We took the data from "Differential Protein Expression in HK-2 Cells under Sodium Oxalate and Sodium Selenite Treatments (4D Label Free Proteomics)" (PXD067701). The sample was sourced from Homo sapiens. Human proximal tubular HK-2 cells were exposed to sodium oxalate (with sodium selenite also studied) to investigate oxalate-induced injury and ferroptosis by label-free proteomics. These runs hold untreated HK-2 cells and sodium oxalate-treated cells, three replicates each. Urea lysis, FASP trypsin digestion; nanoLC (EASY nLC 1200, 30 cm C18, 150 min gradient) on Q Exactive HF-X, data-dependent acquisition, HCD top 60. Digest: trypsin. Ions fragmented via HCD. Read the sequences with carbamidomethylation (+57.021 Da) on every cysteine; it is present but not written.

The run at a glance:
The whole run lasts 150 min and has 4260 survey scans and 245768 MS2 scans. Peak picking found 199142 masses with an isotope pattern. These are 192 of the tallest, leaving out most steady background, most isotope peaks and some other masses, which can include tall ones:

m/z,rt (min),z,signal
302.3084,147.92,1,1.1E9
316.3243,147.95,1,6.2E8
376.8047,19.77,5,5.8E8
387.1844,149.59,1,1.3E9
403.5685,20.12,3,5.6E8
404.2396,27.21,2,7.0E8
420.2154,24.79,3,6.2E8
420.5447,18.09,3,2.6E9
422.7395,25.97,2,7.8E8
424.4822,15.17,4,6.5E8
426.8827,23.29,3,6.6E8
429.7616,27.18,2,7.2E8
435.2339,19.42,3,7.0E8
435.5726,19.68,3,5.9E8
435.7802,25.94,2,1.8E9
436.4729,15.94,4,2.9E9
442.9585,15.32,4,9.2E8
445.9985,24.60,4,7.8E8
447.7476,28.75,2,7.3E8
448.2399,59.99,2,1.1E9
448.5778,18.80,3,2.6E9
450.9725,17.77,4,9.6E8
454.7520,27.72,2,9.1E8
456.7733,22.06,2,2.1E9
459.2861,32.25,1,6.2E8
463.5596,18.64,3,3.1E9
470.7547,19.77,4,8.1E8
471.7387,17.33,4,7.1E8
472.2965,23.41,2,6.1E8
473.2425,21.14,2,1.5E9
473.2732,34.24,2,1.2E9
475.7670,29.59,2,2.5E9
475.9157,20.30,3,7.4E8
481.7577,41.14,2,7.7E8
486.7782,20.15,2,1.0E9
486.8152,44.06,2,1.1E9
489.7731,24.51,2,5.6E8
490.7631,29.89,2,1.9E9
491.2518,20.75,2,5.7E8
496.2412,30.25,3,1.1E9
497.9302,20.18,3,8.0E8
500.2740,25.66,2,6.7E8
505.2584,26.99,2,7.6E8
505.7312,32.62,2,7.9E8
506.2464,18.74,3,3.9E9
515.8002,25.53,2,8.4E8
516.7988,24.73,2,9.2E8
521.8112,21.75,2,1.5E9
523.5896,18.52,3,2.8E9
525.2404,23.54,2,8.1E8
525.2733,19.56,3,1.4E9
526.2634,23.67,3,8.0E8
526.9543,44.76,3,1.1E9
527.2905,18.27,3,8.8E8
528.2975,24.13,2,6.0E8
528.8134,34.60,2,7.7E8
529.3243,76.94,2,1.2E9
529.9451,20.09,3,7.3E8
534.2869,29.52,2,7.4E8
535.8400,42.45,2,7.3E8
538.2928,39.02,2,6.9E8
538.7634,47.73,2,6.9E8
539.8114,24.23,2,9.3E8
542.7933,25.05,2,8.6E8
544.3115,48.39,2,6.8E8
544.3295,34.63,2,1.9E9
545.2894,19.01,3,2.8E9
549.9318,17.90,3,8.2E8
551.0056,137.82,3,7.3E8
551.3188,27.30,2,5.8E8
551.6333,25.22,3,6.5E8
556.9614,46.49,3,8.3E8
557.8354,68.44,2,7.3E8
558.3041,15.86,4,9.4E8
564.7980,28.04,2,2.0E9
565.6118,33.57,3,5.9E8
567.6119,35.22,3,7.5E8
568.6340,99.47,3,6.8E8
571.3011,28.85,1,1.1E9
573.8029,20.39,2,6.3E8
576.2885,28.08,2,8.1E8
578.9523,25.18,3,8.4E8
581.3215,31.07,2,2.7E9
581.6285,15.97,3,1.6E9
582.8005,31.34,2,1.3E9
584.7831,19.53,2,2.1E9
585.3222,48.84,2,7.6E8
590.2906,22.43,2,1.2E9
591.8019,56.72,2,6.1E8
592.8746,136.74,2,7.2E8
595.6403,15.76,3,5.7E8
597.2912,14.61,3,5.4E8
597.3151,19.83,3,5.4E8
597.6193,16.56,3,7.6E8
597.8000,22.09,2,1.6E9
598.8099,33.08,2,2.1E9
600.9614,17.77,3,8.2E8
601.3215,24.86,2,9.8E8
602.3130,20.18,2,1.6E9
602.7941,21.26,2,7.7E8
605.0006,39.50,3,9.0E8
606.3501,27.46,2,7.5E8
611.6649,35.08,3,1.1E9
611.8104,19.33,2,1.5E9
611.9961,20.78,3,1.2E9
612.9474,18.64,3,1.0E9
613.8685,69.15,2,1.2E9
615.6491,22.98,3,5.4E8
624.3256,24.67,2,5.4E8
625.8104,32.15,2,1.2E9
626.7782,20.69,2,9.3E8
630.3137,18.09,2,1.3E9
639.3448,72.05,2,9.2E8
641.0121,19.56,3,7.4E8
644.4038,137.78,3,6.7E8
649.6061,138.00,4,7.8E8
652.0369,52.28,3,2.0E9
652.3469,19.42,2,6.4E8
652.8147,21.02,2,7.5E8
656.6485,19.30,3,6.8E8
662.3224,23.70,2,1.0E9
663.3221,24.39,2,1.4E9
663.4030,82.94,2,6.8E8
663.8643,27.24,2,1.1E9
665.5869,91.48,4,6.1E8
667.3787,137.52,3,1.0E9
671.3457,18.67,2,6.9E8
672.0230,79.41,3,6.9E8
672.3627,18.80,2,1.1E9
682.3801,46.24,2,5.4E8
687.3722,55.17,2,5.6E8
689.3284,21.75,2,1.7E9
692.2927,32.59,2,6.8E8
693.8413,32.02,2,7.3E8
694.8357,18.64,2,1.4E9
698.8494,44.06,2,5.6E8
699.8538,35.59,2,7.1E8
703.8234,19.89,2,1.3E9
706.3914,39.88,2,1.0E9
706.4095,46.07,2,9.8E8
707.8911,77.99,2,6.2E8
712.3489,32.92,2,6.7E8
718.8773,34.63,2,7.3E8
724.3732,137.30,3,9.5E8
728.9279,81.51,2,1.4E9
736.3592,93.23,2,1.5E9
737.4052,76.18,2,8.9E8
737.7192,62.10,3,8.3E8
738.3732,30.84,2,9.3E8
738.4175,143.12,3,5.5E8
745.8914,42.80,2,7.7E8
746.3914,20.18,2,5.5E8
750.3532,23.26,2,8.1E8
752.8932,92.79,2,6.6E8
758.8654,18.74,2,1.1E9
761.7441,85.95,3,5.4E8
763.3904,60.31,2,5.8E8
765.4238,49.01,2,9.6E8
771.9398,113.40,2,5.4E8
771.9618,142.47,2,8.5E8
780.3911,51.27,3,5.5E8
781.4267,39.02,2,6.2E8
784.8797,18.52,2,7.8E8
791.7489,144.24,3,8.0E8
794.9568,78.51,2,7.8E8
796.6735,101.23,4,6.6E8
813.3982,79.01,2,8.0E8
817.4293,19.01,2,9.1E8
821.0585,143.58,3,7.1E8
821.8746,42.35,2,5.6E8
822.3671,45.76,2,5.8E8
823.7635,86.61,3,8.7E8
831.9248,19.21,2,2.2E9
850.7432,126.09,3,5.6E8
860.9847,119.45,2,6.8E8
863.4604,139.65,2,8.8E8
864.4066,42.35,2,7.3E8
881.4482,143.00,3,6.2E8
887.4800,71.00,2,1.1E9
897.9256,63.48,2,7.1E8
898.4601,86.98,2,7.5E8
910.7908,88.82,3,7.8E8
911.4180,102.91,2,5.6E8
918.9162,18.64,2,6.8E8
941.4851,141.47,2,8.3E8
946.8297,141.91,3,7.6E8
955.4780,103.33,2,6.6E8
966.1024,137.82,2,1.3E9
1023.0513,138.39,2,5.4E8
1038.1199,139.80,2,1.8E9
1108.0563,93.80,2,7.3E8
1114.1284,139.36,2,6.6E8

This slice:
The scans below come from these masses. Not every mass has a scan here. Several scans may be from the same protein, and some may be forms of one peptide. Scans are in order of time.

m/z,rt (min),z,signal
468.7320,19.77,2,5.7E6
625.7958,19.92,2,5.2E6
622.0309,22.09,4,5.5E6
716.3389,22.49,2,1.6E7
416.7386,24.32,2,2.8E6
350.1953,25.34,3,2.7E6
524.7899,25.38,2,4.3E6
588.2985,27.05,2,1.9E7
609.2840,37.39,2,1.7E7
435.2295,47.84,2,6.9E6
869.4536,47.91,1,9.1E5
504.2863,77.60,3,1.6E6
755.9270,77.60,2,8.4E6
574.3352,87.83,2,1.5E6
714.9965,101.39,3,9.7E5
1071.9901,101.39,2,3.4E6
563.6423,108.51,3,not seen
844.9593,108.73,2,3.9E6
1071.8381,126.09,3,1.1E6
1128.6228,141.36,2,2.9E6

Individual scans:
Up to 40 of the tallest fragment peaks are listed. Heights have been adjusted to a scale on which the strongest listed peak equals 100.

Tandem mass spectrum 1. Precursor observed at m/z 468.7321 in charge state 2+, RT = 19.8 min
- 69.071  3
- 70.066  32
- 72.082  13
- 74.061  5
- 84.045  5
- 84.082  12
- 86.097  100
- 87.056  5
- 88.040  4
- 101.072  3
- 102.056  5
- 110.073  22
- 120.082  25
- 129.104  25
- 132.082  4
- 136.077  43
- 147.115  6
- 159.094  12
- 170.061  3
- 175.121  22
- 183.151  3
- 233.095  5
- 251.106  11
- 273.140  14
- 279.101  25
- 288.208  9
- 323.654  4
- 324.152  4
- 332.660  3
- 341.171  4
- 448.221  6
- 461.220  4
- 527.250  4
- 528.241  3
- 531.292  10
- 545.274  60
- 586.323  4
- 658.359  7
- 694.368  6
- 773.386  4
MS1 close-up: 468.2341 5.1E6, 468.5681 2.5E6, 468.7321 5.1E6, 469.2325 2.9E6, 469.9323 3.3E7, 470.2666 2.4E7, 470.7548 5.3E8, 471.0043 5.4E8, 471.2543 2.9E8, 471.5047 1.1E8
Annotated peaks: imm P 70.066, imm L/I 86.097, imm D 88.040, imm Y 136.077, y(1) 175.121, a(2) 251.106, y(5)++ 273.140, b(2) 279.101, y(4) 448.221, y(5) 545.274, y(6) 658.359, y(7) 773.386
Top candidate: YDIPSADR (0.99)

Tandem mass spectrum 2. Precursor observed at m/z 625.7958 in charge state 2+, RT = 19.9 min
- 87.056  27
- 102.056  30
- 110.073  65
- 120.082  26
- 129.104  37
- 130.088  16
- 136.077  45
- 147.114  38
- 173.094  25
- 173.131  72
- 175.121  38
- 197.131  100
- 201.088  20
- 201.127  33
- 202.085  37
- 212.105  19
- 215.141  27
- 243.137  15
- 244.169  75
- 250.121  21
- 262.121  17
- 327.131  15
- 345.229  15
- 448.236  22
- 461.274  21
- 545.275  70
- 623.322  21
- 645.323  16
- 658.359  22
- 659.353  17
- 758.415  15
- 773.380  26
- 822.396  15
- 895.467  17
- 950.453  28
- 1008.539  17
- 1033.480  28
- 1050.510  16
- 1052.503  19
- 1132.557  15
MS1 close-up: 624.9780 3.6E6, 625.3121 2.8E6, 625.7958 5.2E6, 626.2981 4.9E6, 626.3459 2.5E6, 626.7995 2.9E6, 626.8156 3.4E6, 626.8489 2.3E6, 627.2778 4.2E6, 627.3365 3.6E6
Against scan 1, the neutral mass is about 314.13 Da heavier. The peaks in common include scan 1's y(1), y(5), y(6) and y(7).
Annotated peaks: imm N 87.056, imm E 102.056, imm Y 136.077, a(2) 173.094, y(1) 175.121, b(2) 201.088, y(5) 545.275, y(6) 658.359, y(7) 773.380, y(9)-NH3 1033.480, y(9) 1050.510
Top candidate: AENYDIPSADR (0.99)

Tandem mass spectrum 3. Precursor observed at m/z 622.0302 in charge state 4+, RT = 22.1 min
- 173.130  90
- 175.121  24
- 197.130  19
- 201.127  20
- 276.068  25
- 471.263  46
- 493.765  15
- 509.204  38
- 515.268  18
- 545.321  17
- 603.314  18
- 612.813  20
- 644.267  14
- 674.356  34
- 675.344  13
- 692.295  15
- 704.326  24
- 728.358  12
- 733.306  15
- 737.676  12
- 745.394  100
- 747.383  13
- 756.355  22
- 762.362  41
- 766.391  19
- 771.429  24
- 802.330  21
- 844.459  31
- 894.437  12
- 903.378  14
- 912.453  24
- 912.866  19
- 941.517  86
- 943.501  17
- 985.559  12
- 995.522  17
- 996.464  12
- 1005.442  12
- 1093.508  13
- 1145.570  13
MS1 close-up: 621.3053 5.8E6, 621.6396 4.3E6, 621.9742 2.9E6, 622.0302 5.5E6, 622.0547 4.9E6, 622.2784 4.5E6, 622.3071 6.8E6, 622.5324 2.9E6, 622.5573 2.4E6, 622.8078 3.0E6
Annotated peaks: y(1) 175.121, b(2) 276.068, y(5) 603.314, b(5)-H2O 644.267, y(16)+++ 704.326, y(11)++ 728.358, b(6) 733.306, y(6) 766.391, y(7) 894.437, y(15)-H2O++ 996.464, y(15)++ 1005.442
Top candidate: DCVTWACHHWHTQYSNNIR (0.99)

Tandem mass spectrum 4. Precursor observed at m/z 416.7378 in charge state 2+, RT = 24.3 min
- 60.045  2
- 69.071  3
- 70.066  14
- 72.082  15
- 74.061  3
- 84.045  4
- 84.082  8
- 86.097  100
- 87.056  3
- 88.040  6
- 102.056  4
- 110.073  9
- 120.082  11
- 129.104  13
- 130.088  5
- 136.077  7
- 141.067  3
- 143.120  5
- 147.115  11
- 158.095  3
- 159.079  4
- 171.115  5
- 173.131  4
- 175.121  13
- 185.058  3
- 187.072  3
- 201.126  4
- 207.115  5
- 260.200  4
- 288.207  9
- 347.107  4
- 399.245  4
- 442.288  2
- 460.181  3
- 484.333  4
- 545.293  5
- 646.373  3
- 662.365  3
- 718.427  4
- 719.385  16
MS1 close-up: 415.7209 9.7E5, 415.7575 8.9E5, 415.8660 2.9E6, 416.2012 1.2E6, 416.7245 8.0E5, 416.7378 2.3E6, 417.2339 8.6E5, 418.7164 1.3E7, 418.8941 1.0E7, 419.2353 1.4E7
Annotated peaks: imm E-H2O 84.045, imm K-NH3 84.082, imm L/I 86.097, imm E 102.056, y(1)-H2O 129.104, y(1)-NH3 130.088, a(2) 143.120, y(1) 147.115, b(2) 171.115, y(2) 260.200, internal GCE 347.107, y(5) 662.365, y(6) 719.385
Top candidate: IGCELLK (0.80); or LGCELLK (0.15)

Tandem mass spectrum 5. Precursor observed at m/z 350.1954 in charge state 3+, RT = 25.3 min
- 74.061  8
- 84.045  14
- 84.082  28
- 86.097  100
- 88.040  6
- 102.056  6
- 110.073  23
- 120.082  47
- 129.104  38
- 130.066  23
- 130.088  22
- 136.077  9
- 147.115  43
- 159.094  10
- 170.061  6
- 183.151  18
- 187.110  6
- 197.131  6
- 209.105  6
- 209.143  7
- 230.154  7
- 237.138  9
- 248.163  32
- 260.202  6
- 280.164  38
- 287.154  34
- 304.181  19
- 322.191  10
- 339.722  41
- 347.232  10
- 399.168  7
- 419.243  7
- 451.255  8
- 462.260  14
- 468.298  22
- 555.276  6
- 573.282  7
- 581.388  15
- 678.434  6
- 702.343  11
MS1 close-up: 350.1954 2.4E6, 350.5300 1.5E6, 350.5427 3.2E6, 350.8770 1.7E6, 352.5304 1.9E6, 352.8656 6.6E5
Annotated peaks: y(1)++ 74.061, imm K-NH3 84.082, imm D 88.040, imm F 120.082, y(1)-H2O 129.104, y(1)-NH3 130.088, y(1) 147.115, imm W 159.094, y(2)-H2O 230.154, y(2) 248.163, b(2)-NH3 287.154, b(2) 304.181, y(3) 347.232, internal PWD 399.168, y(7)++ 451.255, y(4) 462.260, internal RPWD 555.276, b(5) 702.343
Top candidate: FRPWDVTK (0.99)

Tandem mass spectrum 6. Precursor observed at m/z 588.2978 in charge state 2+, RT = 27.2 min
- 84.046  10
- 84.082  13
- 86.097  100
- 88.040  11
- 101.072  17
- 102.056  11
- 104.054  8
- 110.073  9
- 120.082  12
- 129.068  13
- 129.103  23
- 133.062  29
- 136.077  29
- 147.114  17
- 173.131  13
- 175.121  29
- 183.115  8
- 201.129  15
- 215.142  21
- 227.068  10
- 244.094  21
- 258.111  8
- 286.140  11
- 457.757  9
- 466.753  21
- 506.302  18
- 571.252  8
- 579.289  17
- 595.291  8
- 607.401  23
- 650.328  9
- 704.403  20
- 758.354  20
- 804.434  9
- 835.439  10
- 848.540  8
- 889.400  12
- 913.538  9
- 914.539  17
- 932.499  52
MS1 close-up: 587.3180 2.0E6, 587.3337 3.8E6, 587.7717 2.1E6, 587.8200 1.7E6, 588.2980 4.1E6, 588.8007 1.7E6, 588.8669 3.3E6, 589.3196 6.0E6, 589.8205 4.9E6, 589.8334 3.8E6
Annotated peaks: imm E-H2O 84.046, imm L/I 86.097, a(1) 88.040, imm Q 101.072, imm E 102.056, imm M 104.054, y(1) 175.121, b(2)-NH3 227.068, b(2) 244.094, y(8)++ 466.753, prec-H2O++ 579.289, y(6) 704.403, y(7) 835.439, y(8) 932.499
Top candidate: DQPMTEIVSR (0.80); or something unlisted (0.20)

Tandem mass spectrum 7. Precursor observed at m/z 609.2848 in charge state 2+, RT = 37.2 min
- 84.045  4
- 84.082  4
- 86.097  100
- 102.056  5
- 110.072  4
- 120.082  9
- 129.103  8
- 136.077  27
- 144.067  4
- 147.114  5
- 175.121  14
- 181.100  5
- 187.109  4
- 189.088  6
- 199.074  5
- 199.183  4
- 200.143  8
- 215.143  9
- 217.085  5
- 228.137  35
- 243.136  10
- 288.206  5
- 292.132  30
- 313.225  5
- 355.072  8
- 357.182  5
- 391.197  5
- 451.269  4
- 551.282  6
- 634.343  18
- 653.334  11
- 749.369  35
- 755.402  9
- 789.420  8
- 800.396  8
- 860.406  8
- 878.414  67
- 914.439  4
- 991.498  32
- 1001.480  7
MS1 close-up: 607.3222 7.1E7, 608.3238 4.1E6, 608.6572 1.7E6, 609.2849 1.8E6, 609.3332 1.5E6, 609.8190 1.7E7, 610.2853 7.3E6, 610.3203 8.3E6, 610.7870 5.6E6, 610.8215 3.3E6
Annotated peaks: imm L/I 86.097, imm F 120.082, imm Y 136.077, y(1) 175.121, a(2) 189.088, b(2)-H2O 199.074, b(2) 217.085, y(2) 288.206, y(3) 451.269, y(5) 653.334, y(6) 800.396, y(7) 914.439, y(8) 1001.480
Top candidate: DTSNFSDYIR (0.95)

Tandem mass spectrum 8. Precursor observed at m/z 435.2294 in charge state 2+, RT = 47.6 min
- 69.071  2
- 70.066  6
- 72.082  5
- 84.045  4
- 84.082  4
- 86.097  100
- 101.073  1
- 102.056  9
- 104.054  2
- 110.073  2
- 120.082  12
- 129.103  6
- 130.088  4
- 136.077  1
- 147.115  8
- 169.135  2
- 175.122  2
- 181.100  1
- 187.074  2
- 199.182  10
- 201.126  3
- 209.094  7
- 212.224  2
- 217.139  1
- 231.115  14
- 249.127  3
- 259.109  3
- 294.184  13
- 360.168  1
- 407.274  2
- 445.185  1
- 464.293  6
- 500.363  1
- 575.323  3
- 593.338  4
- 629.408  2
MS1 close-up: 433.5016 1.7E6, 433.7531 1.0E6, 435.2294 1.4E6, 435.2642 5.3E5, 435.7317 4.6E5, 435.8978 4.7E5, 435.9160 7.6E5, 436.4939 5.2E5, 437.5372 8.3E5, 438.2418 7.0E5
Annotated peaks: imm E-H2O 84.045, imm K-NH3 84.082, imm L/I 86.097, a(1) 102.056, imm F 120.082, y(1)-H2O 129.103, y(1)-NH3 130.088, y(1) 147.115, a(2) 249.127, b(2)-H2O 259.109, y(2) 294.184, y(4) 464.293, y(5)-H2O 575.323, y(5) 593.338
Top candidate: EFEGLFK (0.95)

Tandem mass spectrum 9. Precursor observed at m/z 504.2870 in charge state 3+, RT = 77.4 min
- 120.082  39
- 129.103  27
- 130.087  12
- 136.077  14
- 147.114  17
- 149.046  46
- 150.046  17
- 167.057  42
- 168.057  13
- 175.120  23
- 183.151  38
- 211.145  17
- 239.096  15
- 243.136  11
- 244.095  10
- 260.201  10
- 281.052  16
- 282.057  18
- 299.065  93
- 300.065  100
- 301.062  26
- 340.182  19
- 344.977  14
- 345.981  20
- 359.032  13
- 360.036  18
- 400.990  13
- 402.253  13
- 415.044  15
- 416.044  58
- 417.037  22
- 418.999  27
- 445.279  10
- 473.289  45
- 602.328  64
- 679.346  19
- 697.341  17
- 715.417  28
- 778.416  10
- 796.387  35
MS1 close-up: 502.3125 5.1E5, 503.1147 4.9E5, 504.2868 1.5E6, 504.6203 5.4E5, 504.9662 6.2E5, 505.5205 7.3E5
Annotated peaks: y(1) 175.120, y(3) 402.253, y(4) 473.289, y(5) 602.328, b(7)-H2O 679.346, b(7) 697.341, y(6) 715.417, b(8)-H2O 778.416
Top candidate: AGTQPLEVLEAVQR (0.90)

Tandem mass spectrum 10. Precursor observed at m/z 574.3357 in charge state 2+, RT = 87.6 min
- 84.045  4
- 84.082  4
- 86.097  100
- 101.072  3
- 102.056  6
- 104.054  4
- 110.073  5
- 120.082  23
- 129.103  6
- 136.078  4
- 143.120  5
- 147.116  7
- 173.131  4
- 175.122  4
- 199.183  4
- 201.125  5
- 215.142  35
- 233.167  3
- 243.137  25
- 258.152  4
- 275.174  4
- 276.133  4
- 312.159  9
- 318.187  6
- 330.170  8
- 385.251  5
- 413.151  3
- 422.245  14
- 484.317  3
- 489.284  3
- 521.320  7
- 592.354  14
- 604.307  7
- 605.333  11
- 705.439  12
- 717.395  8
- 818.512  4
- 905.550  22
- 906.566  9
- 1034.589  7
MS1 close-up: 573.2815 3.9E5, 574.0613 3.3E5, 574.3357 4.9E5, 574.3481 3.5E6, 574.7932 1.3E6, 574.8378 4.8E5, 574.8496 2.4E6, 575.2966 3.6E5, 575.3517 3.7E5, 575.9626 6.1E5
Annotated peaks: imm L/I 86.097, imm F 120.082, a(2) 143.120, y(1) 175.122, b(3) 318.187, y(5) 489.284, y(6) 604.307, y(7) 717.395
Top candidate: GIFLIDGVTGR (0.70); or something unlisted (0.30)

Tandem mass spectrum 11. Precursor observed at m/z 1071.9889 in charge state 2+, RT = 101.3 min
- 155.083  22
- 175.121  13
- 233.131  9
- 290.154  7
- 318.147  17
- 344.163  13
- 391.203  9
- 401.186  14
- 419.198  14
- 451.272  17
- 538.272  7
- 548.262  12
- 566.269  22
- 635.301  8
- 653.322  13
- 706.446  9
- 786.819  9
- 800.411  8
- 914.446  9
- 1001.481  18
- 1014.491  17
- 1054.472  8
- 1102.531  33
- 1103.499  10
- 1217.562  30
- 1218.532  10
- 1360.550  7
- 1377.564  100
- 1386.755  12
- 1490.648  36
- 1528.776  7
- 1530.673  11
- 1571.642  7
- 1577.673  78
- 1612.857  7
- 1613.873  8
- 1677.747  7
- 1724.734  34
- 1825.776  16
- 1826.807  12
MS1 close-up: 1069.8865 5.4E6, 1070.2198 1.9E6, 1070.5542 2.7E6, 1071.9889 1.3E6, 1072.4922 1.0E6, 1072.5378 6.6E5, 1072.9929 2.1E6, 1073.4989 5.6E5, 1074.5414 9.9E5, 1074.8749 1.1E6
Relative to scan 7, this peptide measures about 925.41 Da heavier. Shared peaks include scan 7's y(1), y(3), y(6), y(7) and y(8).
Annotated peaks: b(2) 155.083, y(1) 175.121, a(3) 290.154, b(3) 318.147, a(4) 391.203, b(4)-H2O 401.186, b(4) 419.198, y(3) 451.272, a(5) 538.272, b(5)-H2O 548.262, b(5) 566.269, y(6) 800.411, y(7) 914.446, y(8) 1001.481, y(9) 1102.531, y(10) 1217.562, y(11)-NH3 1360.550, b(13) 1490.648, b(14) 1577.673
Top candidate: GPYTFSICDTSNFSDYIR (0.99)

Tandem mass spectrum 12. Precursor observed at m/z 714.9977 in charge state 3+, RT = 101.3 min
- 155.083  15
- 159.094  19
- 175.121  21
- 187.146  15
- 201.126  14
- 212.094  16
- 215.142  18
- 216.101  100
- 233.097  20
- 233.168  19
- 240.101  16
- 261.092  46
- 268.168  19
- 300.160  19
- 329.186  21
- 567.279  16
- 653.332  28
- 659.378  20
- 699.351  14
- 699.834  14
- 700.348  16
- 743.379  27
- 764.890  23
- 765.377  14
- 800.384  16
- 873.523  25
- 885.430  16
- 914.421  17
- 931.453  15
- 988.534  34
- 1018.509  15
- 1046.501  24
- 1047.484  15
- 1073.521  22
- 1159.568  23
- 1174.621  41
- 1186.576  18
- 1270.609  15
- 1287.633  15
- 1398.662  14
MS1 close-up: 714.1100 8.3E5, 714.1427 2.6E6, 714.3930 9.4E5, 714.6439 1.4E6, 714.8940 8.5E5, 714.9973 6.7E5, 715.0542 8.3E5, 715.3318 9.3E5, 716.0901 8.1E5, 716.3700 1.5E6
Annotated peaks: b(2) 155.083, y(1) 175.121, y(5) 653.332
Top candidate: GPYTFSICDTSNFSDYIR (0.75); or something unlisted (0.25)

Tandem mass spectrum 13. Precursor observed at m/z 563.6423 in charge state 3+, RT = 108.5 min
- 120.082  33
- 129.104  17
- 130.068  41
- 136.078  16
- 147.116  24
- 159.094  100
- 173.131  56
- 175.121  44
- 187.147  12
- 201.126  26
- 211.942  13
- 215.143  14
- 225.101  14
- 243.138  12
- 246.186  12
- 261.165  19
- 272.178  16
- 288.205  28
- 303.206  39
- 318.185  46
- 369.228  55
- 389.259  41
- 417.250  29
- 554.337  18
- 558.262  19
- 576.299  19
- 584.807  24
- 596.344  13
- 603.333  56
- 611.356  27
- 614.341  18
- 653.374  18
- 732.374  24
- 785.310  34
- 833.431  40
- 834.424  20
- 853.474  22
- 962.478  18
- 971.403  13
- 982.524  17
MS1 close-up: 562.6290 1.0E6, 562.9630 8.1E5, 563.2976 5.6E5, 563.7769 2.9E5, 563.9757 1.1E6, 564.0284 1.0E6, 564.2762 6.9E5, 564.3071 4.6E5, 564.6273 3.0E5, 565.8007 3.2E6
Annotated peaks: imm W 159.094, a(2) 173.131, y(1) 175.121, b(2) 201.126, y(2) 288.205, y(3) 417.250, internal EWEL 558.262, b(6)-H2O 596.344, y(4) 603.333, y(5) 732.374, y(6) 833.431, y(7) 962.478
Top candidate: SLQTLALETEWELR (0.99)

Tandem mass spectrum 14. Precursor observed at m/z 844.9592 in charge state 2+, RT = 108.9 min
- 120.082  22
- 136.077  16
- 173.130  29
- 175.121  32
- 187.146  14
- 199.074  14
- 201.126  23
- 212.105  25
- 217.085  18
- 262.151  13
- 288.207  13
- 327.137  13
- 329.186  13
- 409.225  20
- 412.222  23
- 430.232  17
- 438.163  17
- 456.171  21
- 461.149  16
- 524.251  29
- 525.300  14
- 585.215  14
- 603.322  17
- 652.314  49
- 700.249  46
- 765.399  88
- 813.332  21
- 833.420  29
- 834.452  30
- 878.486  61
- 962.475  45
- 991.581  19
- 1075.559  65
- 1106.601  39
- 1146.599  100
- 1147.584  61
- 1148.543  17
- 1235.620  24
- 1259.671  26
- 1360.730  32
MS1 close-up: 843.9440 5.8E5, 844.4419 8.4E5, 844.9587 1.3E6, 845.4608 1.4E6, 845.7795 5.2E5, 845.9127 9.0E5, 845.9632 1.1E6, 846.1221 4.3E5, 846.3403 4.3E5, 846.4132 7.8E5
The same neutral mass as scan 13, at another charge and at about the same time. Recurring here: scan 13's b(2), y(1), y(2), y(4), y(6) and y(7).
Annotated peaks: a(2) 173.130, y(1) 175.121, b(2) 201.126, y(2) 288.207, b(3) 329.186, b(4)-H2O 412.222, b(4) 430.232, b(5)-H2O 525.300, y(4) 603.322, y(6) 833.420, y(7) 962.475, y(8) 1075.559, y(9) 1146.599, y(10) 1259.671, y(11) 1360.730
Top candidate: SLQTLALETEWELR (0.99)

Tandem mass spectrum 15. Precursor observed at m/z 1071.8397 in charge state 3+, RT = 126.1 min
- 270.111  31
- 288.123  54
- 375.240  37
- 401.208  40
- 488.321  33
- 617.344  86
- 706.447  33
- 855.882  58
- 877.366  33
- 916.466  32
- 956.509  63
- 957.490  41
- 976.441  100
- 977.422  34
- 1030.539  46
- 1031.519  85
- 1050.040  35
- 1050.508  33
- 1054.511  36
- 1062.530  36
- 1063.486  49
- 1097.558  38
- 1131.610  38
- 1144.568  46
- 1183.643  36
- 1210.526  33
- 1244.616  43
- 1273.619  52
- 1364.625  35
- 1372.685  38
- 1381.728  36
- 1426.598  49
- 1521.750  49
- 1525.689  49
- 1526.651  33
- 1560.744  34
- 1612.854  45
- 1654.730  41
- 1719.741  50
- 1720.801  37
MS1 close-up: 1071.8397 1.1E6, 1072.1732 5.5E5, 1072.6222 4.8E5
Annotated peaks: y(5) 617.344, b(16)++ 855.882, b(8) 877.366, y(8) 916.466, b(9) 976.441, y(10) 1144.568, b(11) 1210.526, y(11) 1273.619, y(12) 1372.685, b(13) 1426.598, b(14) 1525.689, y(14) 1560.744
Top candidate: HGFESGDFVSFSEVQGMVELN(deam)GNQPMEIK (0.90)

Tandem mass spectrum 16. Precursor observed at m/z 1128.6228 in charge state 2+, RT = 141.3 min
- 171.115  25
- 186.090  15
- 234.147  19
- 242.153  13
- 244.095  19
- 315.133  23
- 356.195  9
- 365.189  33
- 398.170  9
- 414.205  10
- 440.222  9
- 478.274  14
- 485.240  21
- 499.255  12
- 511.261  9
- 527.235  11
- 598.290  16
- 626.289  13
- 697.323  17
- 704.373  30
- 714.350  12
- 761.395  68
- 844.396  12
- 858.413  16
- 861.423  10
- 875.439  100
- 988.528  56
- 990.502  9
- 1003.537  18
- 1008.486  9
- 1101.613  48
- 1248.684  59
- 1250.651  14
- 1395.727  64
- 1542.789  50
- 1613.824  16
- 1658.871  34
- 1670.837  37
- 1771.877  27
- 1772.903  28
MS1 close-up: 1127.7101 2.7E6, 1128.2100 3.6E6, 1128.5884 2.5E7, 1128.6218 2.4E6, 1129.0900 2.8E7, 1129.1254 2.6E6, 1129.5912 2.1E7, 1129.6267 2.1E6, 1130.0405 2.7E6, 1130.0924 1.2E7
Annotated peaks: b(2) 171.115, b(3) 242.153, b(5) 414.205, y(10) 1003.537
Top candidate: VAAGDLAPINAFIGGLAAQEVMK (0.60); or something unlisted (0.40)

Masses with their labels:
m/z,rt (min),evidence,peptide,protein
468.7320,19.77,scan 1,YDIPSADR,UBA1
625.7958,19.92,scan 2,AENYDIPSADR,UBA1
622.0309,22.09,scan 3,DCVTWACHHWHTQYSNNIR,UBA1
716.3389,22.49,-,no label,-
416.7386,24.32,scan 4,IGCELLK (I or L uncertain),UBA1 (or a close relative)
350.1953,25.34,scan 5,FRPWDVTK,UBA1
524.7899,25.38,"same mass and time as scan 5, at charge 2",FRPWDVTK,UBA1
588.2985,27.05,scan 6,DQPMTEIVSR (uncertain),"UBA1, if the peptide is right"
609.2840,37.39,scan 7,DTSNFSDYIR,UBA1
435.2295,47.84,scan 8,EFEGLFK,UBA1
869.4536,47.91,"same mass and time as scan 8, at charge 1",EFEGLFK,UBA1
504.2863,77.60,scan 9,AGTQPLEVLEAVQR,UBA1
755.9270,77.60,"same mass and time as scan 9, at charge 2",AGTQPLEVLEAVQR,UBA1
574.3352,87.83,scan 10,GIFLIDGVTGR (uncertain),"EMC1, if the peptide is right"
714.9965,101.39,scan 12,GPYTFSICDTSNFSDYIR (uncertain),"UBA1, if the peptide is right"
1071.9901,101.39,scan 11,GPYTFSICDTSNFSDYIR,UBA1
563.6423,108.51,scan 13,SLQTLALETEWELR,EMC1
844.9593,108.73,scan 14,SLQTLALETEWELR,EMC1
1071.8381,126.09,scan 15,HGFESGDFVSFSEVQGMVELN(deam)GNQPMEIK,UBA1
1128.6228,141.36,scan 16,VAAGDLAPINAFIGGLAAQEVMK (uncertain),"UBA1, if the peptide is right"

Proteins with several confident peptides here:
- Scans 1, 2, 3, 4, 5, 7, 8, 9, 11 and 15: 10 peptides of Ubiquitin-like modifier-activating enzyme 1 (UBA1, P22314). These scans cover residues 240-268, 271-288, 479-485, 519-526, 651-657, 680-693, 705-723 and 870-880 of its 1058 residues. 1 of the peptides could also come from a close relative. Scans 6, 12 and 16 may belong here too.